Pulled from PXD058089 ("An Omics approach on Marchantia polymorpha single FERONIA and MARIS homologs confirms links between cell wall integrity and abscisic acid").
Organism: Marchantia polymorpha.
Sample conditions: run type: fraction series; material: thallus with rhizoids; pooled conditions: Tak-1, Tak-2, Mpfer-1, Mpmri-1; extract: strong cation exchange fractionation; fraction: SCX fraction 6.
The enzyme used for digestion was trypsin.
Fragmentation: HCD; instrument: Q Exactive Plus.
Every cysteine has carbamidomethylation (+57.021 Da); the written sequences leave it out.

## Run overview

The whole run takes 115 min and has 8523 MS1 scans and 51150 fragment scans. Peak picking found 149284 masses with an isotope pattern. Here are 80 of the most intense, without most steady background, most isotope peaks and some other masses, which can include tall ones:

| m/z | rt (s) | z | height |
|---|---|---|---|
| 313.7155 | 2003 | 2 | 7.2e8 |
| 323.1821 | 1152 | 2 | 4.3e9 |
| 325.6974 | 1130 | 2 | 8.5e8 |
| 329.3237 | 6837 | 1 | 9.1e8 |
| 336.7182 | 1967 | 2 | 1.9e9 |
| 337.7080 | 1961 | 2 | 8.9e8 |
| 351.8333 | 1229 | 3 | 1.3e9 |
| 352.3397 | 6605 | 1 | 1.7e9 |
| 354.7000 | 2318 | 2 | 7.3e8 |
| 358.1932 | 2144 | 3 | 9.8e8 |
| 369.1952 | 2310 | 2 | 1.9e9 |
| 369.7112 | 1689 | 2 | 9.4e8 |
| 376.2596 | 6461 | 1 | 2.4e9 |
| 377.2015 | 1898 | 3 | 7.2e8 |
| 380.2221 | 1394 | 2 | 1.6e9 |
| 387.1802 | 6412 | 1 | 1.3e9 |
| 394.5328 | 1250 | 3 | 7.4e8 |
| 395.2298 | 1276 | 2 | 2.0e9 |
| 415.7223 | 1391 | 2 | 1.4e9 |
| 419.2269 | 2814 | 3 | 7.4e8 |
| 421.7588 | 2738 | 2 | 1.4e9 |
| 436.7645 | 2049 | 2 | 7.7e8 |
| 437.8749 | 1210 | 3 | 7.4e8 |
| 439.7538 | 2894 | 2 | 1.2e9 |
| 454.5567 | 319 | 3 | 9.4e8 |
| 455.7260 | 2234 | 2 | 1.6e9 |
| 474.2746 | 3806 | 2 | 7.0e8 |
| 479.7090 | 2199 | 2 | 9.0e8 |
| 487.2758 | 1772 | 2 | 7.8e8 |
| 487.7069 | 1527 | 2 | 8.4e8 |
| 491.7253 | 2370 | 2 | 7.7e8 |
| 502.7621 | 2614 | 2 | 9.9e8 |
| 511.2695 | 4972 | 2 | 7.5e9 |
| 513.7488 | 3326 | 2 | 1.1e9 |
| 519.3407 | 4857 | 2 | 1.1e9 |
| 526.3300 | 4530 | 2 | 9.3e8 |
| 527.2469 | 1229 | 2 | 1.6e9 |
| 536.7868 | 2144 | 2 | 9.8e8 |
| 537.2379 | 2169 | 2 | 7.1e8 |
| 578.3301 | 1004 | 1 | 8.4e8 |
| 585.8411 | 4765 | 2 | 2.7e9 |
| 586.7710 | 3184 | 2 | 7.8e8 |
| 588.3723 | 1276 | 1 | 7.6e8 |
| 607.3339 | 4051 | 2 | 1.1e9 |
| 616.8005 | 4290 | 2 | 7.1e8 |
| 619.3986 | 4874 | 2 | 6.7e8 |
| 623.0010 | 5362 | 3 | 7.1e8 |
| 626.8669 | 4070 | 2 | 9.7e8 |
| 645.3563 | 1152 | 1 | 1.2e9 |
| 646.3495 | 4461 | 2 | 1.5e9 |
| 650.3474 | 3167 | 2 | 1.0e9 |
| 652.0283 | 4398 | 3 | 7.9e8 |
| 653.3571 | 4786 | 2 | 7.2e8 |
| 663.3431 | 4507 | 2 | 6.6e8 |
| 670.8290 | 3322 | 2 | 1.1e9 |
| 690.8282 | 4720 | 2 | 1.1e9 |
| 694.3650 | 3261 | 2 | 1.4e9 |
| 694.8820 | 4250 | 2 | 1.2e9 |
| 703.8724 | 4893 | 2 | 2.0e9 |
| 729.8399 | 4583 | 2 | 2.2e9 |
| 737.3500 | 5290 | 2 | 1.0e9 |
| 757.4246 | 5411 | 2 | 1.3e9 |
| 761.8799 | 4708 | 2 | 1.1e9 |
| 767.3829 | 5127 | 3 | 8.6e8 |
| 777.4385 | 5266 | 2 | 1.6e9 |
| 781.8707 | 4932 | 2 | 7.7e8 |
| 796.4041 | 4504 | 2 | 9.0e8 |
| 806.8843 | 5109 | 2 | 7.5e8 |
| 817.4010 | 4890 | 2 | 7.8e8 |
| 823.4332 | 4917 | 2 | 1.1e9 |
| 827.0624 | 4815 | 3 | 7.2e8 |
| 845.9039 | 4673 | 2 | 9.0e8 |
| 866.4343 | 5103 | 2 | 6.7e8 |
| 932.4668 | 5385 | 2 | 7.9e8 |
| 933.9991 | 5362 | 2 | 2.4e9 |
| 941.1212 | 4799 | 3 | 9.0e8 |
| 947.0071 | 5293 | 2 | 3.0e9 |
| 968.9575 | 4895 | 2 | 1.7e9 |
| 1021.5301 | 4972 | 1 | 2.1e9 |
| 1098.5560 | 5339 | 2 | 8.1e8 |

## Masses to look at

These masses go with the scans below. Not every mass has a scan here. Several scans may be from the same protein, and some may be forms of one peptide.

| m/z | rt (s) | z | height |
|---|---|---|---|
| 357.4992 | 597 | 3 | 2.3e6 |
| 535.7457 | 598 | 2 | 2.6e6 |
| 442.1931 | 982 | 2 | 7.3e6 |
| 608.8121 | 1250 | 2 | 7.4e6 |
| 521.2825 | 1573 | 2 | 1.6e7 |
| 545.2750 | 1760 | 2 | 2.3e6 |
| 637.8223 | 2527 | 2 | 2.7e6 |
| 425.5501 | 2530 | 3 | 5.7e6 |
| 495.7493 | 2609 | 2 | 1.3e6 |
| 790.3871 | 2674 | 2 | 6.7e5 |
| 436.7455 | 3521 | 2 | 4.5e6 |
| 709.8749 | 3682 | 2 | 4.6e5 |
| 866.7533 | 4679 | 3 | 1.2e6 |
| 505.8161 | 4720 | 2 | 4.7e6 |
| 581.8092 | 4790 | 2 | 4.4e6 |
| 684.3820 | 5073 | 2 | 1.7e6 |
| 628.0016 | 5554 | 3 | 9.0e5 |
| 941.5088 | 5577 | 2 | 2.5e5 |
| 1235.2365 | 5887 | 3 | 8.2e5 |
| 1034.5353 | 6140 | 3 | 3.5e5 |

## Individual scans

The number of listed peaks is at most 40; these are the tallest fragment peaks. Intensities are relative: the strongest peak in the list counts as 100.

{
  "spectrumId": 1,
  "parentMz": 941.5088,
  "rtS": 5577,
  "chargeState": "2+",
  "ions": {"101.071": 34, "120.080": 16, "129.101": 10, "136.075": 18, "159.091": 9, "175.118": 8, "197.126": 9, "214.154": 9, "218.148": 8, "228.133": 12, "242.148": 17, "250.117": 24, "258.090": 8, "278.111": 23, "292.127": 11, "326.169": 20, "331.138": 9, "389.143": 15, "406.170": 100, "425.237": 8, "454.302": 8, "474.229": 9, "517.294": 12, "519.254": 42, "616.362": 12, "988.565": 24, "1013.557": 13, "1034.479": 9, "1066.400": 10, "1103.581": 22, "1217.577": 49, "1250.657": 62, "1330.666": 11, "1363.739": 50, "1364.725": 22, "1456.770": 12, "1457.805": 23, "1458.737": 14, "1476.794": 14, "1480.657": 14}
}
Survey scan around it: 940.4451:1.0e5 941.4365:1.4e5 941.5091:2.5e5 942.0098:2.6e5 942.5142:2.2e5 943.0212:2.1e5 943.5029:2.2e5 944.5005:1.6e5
Leading candidate: NYQIIFDGTTIVAEVAK
Probability correct: 0.90
Not ruled out: none found
Peak identities: 101.071 -> imm(Q); 120.080 -> imm(F); 129.101 -> y1-18; 136.075 -> imm(Y); 214.154 -> int. QI-28; 218.148 -> y2; 242.148 -> int. QI; 250.117 -> a2; 278.111 -> b2; 292.127 -> int. YQ; 389.143 -> b3-17; 406.170 -> b3; 517.294 -> y5; 519.254 -> b4; 616.362 -> y6; 988.565 -> y10; 1034.479 -> b9-18; 1103.581 -> y11; 1250.657 -> y12; 1363.739 -> y13

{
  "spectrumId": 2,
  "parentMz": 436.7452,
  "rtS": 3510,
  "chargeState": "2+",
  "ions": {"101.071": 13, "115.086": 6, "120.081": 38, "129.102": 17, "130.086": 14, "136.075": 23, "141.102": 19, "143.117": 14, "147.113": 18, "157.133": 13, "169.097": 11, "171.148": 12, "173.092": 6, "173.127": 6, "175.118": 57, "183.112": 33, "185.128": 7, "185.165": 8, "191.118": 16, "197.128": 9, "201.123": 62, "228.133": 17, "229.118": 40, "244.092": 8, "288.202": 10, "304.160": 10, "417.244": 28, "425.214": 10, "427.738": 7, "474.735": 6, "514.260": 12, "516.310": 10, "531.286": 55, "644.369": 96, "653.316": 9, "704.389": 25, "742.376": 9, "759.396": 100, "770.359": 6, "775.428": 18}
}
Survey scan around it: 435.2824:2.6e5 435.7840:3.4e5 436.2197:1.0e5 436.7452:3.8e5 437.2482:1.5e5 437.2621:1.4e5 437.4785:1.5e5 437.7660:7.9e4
Leading candidate: LDLNLER
Probability correct: 0.99
Not ruled out: none found
Peak identities: 175.118 -> y1; 201.123 -> a2; 228.133 -> int. LN; 229.118 -> b2; 304.160 -> y2; 417.244 -> y3; 427.738 -> prec-18^2; 514.260 -> y4-17; 531.286 -> y4; 644.369 -> y5; 742.376 -> y6-17; 759.396 -> y6

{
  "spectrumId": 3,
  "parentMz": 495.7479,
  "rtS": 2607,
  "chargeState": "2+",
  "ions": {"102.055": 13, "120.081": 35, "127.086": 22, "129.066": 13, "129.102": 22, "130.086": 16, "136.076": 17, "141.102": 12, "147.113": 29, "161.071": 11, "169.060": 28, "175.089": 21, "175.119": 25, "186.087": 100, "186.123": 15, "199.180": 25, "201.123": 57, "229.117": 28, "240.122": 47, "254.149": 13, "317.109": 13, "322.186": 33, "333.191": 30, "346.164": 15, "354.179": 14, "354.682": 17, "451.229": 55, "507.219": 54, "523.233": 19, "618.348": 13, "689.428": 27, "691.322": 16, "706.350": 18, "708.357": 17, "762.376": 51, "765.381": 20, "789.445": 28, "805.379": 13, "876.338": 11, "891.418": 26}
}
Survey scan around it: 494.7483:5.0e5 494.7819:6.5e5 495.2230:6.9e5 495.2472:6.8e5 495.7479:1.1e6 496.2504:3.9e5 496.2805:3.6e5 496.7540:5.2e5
Leading candidate: VESNDIWK
Probability correct: 0.98
Not ruled out: none found
Peak identities: 102.055 -> imm(E); 129.102 -> y1-18; 130.086 -> y1-17; 147.113 -> y1; 201.123 -> a2; 229.117 -> b2; 317.109 -> int. SND; 333.191 -> y2; 762.376 -> y6; 891.418 -> y7

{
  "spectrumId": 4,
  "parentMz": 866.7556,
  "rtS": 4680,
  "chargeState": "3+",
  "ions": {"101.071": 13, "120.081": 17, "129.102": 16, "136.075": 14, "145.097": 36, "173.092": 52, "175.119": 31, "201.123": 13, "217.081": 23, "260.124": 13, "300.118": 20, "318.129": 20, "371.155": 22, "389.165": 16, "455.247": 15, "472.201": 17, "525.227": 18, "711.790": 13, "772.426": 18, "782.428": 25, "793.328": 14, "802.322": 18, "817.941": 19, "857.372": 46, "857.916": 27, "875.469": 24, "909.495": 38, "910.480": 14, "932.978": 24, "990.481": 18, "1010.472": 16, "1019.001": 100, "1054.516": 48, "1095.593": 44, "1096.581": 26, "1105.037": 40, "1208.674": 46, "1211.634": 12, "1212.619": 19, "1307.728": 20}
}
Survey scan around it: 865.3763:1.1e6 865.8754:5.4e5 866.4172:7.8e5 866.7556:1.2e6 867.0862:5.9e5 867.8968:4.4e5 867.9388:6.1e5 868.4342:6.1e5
Leading candidate: TASETAGDDDAANAVISVHEANGLLR via the M+1 peak
Probability correct: 0.99
Not ruled out: none found
Peak identities: 145.097 -> a2; 173.092 -> b2; 175.119 -> y1; 201.123 -> int. IS; 217.081 -> int. SE; 260.124 -> b3; 300.118 -> int. SET-18; 318.129 -> int. SET; 371.155 -> b4-18; 389.165 -> b4; 455.247 -> y8^2; 472.201 -> b5-18; 772.426 -> y7; 782.428 -> y15^2; 817.941 -> y16^2; 875.469 -> y17^2; 909.495 -> y8; 932.978 -> y18^2; 990.481 -> y19^2; 1010.472 -> y20-17^2; 1019.001 -> y20^2; 1054.516 -> y21^2; 1095.593 -> y10; 1105.037 -> y22^2; 1208.674 -> y11; 1307.728 -> y12

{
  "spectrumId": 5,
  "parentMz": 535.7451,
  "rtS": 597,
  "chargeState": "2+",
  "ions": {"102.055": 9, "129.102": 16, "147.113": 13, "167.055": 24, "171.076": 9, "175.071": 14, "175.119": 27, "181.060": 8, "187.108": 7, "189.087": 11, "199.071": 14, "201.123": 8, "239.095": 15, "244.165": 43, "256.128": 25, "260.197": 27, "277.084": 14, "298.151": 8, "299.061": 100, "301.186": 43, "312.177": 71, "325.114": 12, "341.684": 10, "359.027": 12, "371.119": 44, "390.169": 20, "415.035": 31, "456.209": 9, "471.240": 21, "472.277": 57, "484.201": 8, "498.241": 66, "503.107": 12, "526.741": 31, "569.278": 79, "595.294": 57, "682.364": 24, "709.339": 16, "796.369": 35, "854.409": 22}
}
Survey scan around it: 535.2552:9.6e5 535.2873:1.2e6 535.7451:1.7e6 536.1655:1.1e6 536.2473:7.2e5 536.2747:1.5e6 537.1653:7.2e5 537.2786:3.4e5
Leading candidate: ESGDLAGEHR
Probability correct: 0.99
Not ruled out: none found
Peak identities: 102.055 -> a1; 175.119 -> y1; 189.087 -> a2; 199.071 -> b2-18; 312.177 -> y2; 341.684 -> y6^2; 371.119 -> b4-18; 484.201 -> b5-18; 498.241 -> y4; 526.741 -> prec-18^2; 569.278 -> y5; 682.364 -> y6; 854.409 -> y8

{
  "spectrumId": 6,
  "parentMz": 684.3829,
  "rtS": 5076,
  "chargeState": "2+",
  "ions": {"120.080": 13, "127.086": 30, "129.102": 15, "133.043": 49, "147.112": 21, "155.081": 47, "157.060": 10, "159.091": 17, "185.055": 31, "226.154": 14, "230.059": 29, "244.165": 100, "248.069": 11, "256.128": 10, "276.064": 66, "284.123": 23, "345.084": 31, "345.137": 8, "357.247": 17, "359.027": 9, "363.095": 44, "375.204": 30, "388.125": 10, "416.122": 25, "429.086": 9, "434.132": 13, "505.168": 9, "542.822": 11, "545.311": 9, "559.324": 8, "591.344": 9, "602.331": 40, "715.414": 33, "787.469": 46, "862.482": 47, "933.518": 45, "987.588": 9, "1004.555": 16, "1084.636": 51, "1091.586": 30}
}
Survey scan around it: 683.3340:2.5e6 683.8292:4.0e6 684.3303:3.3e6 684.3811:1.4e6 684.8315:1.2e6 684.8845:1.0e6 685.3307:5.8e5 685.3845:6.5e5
Leading candidate: GPEPSLPVSFPIK
Probability correct: 0.85
Not ruled out: GPEPSLPVSFIPK - 0.15
The order of two neighbouring residues is in doubt.
Peak identities (best match): 120.080 -> imm(F); 127.086 -> a2; 129.102 -> y1-18; 147.112 -> y1; 155.081 -> b2; 256.128 -> a3; 284.123 -> b3; 357.247 -> y3; 542.822 -> y10^2; 591.344 -> y5; 787.469 -> y7; 987.588 -> y9; 1084.636 -> y10
Probably co-isolated: CDSAAFLGGLMPK (2+), giving 244.165 -> y2; 276.064 -> b2; 363.095 -> b3; 375.204 -> y3; 434.132 -> b4; 505.168 -> b5; 545.311 -> y5; 602.331 -> y6; 715.414 -> y7; 862.482 -> y8; 933.518 -> y9; 1004.555 -> y10; 1091.586 -> y11

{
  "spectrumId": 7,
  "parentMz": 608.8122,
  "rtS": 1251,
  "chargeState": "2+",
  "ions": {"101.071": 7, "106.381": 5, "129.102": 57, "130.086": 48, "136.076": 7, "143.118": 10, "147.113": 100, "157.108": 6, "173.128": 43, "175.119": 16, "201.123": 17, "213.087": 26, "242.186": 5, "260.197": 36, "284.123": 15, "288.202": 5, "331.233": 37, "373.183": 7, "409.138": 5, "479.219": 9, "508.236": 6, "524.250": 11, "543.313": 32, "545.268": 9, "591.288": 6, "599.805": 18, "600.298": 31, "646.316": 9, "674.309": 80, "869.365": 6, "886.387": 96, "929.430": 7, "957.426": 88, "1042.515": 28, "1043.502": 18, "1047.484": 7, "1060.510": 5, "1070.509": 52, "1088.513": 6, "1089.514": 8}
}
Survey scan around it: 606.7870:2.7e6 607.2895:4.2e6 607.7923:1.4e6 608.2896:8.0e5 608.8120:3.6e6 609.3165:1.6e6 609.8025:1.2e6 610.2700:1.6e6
Leading candidate: RSEATEPDALK
Probability correct: 0.99
Not ruled out: none found
Peak identities: 129.102 -> y1-18; 130.086 -> y1-17; 147.113 -> y1; 213.087 -> int. PD; 242.186 -> y2-18; 260.197 -> y2; 284.123 -> int. PDA; 331.233 -> y3; 373.183 -> b3; 479.219 -> b9^2; 543.313 -> y5; 545.268 -> b5; 599.805 -> prec-18^2; 600.298 -> prec-17^2; 646.316 -> a6; 674.309 -> b6; 869.365 -> b8-17; 886.387 -> b8; 929.430 -> a9; 957.426 -> b9; 1042.515 -> a10; 1060.510 -> y10; 1070.509 -> b10

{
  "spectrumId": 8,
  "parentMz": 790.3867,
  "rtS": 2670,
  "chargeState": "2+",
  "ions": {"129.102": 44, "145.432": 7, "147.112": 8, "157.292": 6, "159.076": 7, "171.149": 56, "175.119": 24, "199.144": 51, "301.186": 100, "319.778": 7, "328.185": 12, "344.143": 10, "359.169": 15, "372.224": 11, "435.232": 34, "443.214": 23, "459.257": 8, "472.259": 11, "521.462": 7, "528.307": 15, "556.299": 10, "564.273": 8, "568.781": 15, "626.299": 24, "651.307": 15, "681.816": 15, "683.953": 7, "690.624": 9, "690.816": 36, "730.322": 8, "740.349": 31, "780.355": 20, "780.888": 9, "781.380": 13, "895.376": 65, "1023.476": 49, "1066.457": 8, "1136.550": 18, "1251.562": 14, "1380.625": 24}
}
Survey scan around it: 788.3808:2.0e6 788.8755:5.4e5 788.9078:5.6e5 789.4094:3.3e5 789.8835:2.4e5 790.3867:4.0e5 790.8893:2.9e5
Leading candidate: no reliable match

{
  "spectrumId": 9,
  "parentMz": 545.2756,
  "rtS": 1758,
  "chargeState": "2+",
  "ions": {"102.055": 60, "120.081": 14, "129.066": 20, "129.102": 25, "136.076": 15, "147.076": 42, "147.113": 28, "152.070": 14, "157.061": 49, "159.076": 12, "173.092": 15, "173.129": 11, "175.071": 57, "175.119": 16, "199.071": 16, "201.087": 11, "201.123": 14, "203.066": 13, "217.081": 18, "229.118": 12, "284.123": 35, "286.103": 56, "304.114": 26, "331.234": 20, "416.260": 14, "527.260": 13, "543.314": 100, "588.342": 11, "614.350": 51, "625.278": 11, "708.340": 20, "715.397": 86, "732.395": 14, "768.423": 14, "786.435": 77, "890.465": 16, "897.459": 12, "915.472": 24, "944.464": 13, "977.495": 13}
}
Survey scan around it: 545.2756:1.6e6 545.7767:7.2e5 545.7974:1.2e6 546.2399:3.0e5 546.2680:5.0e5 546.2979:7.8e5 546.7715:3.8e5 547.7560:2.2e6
Leading candidate: SSEATAPDALK
Probability correct: 0.99
Not ruled out: none found
Peak identities: 102.055 -> imm(E); 129.102 -> y1-18; 147.076 -> a2; 147.113 -> y1; 157.061 -> b2-18; 173.092 -> int. AT; 175.071 -> b2; 199.071 -> int. SE-18; 201.087 -> int. EA; 217.081 -> int. SE; 284.123 -> int. APD; 286.103 -> b3-18; 304.114 -> b3; 331.234 -> y3; 543.314 -> y5; 614.350 -> y6; 715.397 -> y7; 768.423 -> y8-18; 786.435 -> y8; 897.459 -> y9-18; 915.472 -> y9
Probably co-isolated: LSGTGSAGATIR (2+), giving 175.119 -> y1; 201.123 -> b2; 588.342 -> y6; 732.395 -> y8; 890.465 -> y10; 977.495 -> y11

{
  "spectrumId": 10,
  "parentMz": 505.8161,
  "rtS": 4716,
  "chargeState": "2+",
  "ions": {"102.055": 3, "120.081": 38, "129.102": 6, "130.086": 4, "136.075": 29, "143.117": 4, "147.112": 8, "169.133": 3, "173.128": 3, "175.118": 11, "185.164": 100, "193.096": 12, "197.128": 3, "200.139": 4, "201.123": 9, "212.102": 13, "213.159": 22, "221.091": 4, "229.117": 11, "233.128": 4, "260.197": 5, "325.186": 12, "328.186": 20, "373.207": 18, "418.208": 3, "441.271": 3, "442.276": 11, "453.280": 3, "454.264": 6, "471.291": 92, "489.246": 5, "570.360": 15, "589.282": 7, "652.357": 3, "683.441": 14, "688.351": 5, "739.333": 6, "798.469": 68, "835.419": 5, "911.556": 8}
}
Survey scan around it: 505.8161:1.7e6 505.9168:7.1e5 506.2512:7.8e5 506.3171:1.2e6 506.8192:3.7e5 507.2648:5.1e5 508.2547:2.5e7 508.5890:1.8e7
Leading candidate: VIDLVPNLK
Probability correct: 0.99
Not ruled out: none found
Peak identities: 129.102 -> y1-18; 130.086 -> y1-17; 147.112 -> y1; 169.133 -> int. VP-28; 185.164 -> a2; 197.128 -> int. VP; 201.123 -> int. ID-28; 212.102 -> int. PN; 213.159 -> b2; 229.117 -> int. ID; 260.197 -> y2; 325.186 -> int. PNL; 328.186 -> b3; 441.271 -> b4; 453.280 -> y4-18; 454.264 -> y4-17; 471.291 -> y4; 570.360 -> y5; 683.441 -> y6; 798.469 -> y7; 911.556 -> y8

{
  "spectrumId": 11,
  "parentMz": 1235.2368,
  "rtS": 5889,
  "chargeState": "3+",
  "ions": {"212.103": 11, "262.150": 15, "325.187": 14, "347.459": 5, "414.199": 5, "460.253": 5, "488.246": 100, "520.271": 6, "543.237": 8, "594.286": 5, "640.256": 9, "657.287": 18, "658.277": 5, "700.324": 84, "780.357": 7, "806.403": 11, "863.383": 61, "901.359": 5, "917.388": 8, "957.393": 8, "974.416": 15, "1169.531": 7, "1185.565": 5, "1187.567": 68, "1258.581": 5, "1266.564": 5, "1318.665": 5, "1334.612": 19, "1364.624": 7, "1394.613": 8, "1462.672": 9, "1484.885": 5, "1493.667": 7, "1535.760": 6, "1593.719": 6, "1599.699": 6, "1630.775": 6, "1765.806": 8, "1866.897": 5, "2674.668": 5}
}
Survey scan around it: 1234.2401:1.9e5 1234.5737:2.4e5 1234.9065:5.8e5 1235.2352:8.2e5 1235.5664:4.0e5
Leading candidate: LDANENPYGPPPEVMEALGNMQFPNIYPDPESR via the M+2 peak
Probability correct: 0.90
Not ruled out: none found
Peak identities: 212.103 -> int. NP; 262.150 -> y2; 325.187 -> int. PNI; 414.199 -> b4; 488.246 -> y4; 520.271 -> int. PPPEV; 543.237 -> b5; 594.286 -> y10^2; 640.256 -> b6-17; 657.287 -> b6; 700.324 -> y6; 863.383 -> y7; 917.388 -> b8; 957.393 -> b9-17; 974.416 -> b9; 1169.531 -> y10-18; 1187.567 -> y10; 1258.581 -> y22-18^2; 1334.612 -> y11; 1364.624 -> y24^2; 1394.613 -> b13; 1462.672 -> y12; 1493.667 -> b14; 1593.719 -> y13

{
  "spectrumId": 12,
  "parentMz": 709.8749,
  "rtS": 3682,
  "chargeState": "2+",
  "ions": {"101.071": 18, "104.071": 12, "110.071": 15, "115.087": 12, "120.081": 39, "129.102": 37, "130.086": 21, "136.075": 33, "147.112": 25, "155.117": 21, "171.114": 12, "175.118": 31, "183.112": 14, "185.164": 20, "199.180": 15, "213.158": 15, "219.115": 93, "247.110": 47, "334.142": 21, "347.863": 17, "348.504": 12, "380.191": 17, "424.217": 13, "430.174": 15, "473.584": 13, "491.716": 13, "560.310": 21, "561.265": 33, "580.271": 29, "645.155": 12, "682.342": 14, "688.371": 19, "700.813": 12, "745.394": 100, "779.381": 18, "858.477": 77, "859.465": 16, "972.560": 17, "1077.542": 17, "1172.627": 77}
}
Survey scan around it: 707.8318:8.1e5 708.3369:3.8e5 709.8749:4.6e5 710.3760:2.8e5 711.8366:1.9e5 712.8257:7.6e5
Leading candidate: M(ox)VSNILGQGSQLR
Probability correct: 0.99
Not ruled out: none found
Peak identities: 101.071 -> imm(Q); 171.114 -> int. LG; 175.118 -> y1; 183.112 -> b2-64; 219.115 -> a2; 247.110 -> b2; 334.142 -> b3; 430.174 -> b4-18; 560.310 -> y5; 561.265 -> b5; 688.371 -> y6; 745.394 -> y7; 858.477 -> y8; 1172.627 -> y11

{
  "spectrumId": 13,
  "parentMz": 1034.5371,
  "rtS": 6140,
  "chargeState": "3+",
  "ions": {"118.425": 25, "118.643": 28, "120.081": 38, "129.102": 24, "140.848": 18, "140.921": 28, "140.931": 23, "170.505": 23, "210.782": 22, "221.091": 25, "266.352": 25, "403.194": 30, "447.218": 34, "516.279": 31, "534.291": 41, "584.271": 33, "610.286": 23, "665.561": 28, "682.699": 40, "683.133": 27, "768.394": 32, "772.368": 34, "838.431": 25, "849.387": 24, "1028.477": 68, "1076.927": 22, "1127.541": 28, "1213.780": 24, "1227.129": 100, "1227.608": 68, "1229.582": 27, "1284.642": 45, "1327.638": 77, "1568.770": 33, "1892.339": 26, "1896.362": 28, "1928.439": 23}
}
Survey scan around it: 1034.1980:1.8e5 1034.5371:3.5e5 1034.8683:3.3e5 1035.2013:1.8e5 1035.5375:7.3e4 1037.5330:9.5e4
Leading candidate: YGVTINPNVDQAFIAAVVTVMEAIHNEGK via the M+1 peak
Probability correct: 0.50
Not ruled out: YGVTINPN(deam)VDQAFIAAVVTVMEAIHNEGK - 0.25; YGVTIN(deam)PNVDQAFIAAVVTVMEAIHNEGK - 0.05; YGVTINPNVDQ(deam)AFIAAVVTVMEAIHNEGK - 0.05
Either deamidation, or the instrument picked a heavier isotope.
Peak identities (best match): 120.081 -> imm(F); 129.102 -> y1-18; 221.091 -> b2; 403.194 -> b4-18; 447.218 -> y4; 516.279 -> b5-18; 534.291 -> b5; 584.271 -> y5; 768.394 -> y7; 1028.477 -> y9; 1127.541 -> y10; 1227.129 -> y23^2; 1327.638 -> y12; 1568.770 -> y15

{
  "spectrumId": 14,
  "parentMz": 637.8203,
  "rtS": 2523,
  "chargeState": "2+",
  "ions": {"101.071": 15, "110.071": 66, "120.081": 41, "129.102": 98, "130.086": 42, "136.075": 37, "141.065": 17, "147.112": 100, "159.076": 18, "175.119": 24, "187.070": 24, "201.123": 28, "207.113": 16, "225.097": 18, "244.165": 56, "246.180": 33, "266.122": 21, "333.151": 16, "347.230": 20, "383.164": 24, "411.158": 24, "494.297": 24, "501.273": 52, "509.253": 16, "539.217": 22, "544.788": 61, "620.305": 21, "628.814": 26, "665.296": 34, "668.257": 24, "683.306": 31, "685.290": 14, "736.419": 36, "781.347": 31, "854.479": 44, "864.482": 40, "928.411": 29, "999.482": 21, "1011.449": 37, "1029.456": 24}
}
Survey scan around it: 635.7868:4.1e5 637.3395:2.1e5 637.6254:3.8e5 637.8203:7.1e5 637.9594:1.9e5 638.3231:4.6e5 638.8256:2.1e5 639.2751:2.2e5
Leading candidate: GESHQELFTVK
Probability correct: 0.99
Not ruled out: none found
Peak identities: 101.071 -> imm(Q); 110.071 -> imm(H); 120.081 -> imm(F); 129.102 -> y1-18; 130.086 -> y1-17; 147.112 -> y1; 159.076 -> a2; 187.070 -> b2; 201.123 -> int. TV; 225.097 -> int. SH; 246.180 -> y2; 266.122 -> int. HQ; 347.230 -> y3; 383.164 -> a4; 411.158 -> b4; 494.297 -> y4; 501.273 -> y8^2; 539.217 -> b5; 544.788 -> y9^2; 628.814 -> prec-18^2; 668.257 -> b6; 736.419 -> y6; 781.347 -> b7; 864.482 -> y7; 928.411 -> b8; 1011.449 -> b9-18; 1029.456 -> b9

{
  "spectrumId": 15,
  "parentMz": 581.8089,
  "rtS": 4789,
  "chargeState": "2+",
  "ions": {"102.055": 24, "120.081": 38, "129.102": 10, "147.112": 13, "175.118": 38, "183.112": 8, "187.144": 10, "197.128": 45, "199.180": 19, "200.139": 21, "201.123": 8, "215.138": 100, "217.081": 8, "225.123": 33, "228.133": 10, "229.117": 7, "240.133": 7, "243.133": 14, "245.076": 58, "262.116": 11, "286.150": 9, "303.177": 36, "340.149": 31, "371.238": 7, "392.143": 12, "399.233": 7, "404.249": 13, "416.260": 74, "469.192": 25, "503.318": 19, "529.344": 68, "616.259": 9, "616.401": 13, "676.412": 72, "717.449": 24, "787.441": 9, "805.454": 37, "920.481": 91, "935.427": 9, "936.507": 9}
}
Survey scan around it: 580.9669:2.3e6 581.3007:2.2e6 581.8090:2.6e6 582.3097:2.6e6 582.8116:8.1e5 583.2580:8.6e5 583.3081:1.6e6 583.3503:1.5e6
Leading candidate: ELDEFLLQR
Probability correct: 0.99
Not ruled out: none found
Peak identities: 102.055 -> a1; 120.081 -> imm(F); 175.118 -> y1; 201.123 -> int. LD-28; 215.138 -> a2; 217.081 -> int. DE-28; 225.123 -> b2-18; 229.117 -> int. LD; 243.133 -> b2; 245.076 -> int. DE; 286.150 -> y2-17; 303.177 -> y2; 340.149 -> b3-18; 392.143 -> int. DEF; 399.233 -> y3-17; 416.260 -> y3; 469.192 -> b4-18; 529.344 -> y4; 616.259 -> b5-18; 676.412 -> y5; 787.441 -> y6-18; 805.454 -> y6; 920.481 -> y7
Probably co-isolated: FNTAMSSGDITLVGTVK (3+), giving 147.112 -> y1; 262.116 -> b2; 404.249 -> y4; 503.318 -> y5; 616.401 -> y6; 717.449 -> y7

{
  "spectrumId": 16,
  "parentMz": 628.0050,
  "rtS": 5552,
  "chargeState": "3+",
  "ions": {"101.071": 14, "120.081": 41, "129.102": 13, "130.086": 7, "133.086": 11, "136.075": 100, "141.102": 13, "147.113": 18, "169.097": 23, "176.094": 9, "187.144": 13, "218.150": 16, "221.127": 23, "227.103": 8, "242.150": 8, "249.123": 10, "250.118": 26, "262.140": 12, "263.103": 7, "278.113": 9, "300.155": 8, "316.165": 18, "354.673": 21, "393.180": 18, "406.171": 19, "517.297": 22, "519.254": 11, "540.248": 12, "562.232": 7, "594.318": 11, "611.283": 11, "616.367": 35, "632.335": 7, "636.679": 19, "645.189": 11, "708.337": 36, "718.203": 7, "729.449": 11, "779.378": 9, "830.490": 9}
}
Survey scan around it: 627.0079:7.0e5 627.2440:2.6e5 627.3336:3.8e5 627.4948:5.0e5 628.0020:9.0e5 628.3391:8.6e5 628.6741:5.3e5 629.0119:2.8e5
Same neutral mass as scan 1, at another charge and at about the same time. The peaks in common include scan 1's b2, b3, b4, y2, y5 and y6.
Leading candidate: NYQIIFDGTTIVAEVAK
Probability correct: 0.99
Not ruled out: none found
Peak identities: 101.071 -> imm(Q); 120.081 -> imm(F); 129.102 -> y1-18; 130.086 -> y1-17; 136.075 -> imm(Y); 147.113 -> y1; 218.150 -> y2; 242.150 -> int. QI; 250.118 -> a2; 263.103 -> int. FD; 278.113 -> b2; 300.155 -> int. VAE; 406.171 -> b3; 517.297 -> y5; 519.254 -> b4; 616.367 -> y6; 632.335 -> b5; 729.449 -> y7; 830.490 -> y8

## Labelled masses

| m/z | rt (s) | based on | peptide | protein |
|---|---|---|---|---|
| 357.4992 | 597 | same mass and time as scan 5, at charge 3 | ESGDLAGEHR | mannosyl-glycoprotein endo-beta-N-acetylglucosaminidase (A0A176W7F2) |
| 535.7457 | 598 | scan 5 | ESGDLAGEHR | mannosyl-glycoprotein endo-beta-N-acetylglucosaminidase (A0A176W7F2) |
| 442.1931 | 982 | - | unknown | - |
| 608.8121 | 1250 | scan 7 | RSEATEPDALK | Uncharacterized protein (A0A176VL90) |
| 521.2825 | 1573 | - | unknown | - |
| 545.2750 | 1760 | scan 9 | SSEATAPDALK | a variant or close relative of Uncharacterized protein (A0A176VL90) |
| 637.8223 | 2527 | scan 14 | GESHQELFTVK | Tubby C-terminal domain-containing protein (A0A176VZR2) |
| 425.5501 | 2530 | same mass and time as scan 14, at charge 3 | GESHQELFTVK | Tubby C-terminal domain-containing protein (A0A176VZR2) |
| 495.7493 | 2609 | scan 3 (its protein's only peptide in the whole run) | VESNDIWK | Uncharacterized protein (A0AAF6BN58) (rests on one peptide) |
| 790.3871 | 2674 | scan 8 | unknown | - |
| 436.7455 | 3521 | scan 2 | LDLNLER | Vacuolar protein sorting-associated protein 52 A (A0AAF6BUK5) |
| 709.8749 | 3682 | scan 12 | M(ox)VSNILGQGSQLR | Vacuolar protein sorting-associated protein 52 A (A0AAF6BUK5) |
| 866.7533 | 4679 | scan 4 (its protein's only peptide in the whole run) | TASETAGDDDAANAVISVHEANGLLR via the M+1 peak | Vacuolar protein sorting-associated protein 54 C-terminal domain-containing protein (A0AAF6BGL7) (rests on one peptide) |
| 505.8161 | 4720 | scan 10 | VIDLVPNLK | mannosyl-glycoprotein endo-beta-N-acetylglucosaminidase (A0A176W7F2) |
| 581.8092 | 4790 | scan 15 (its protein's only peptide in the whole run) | ELDEFLLQR | Vacuolar protein sorting-associated protein 54 C-terminal domain-containing protein (A0AAF6BGL7) (rests on one peptide) |
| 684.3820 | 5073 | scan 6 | GPEPSLPVSFPIK | mannosyl-glycoprotein endo-beta-N-acetylglucosaminidase (A0A176W7F2) |
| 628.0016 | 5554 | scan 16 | NYQIIFDGTTIVAEVAK | Tubby C-terminal domain-containing protein (A0A176VZR2) |
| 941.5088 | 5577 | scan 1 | NYQIIFDGTTIVAEVAK | Tubby C-terminal domain-containing protein (A0A176VZR2) |
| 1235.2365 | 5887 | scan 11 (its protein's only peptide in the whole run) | LDANENPYGPPPEVMEALGNMQFPNIYPDPESR via the M+2 peak | histidinol-phosphate transaminase (A0A176WT51) (rests on one peptide) |
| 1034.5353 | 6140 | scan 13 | YGVTINPNVDQAFIAAVVTVMEAIHNEGK via the M+1 peak (uncertain) | Tubby C-terminal domain-containing protein (A0A176VZR2) |

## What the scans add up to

- Scans 1, 13, 14 and 16: 3 peptides of Tubby C-terminal domain-containing protein (AXG93_3040s1160, A0A176VZR2). These scans cover residues 86-96, 130-146 and 161-189 of its 203 residues.
- Scans 2 and 12: 2 peptides of Vacuolar protein sorting-associated protein 52 A (Mp_6g21530, A0AAF6BUK5). These scans cover residues 57-69 and 518-524 of its 707 residues.
- Scans 4 and 15: 2 peptides of Vacuolar protein sorting-associated protein 54 C-terminal domain-containing protein (Mp_5g09490, A0AAF6BGL7). These scans cover residues 760-785 and 1125-1133 of its 1140 residues.
- Scans 5, 6 and 10: 3 peptides of mannosyl-glycoprotein endo-beta-N-acetylglucosaminidase (AXG93_2175s1340, A0A176W7F2). These scans cover residues 2-14, 166-174 and 238-247 of its 717 residues.
- Scans 7 and 9: 2 peptides of Uncharacterized protein (AXG93_1275s1030, A0A176VL90) or of its close relatives.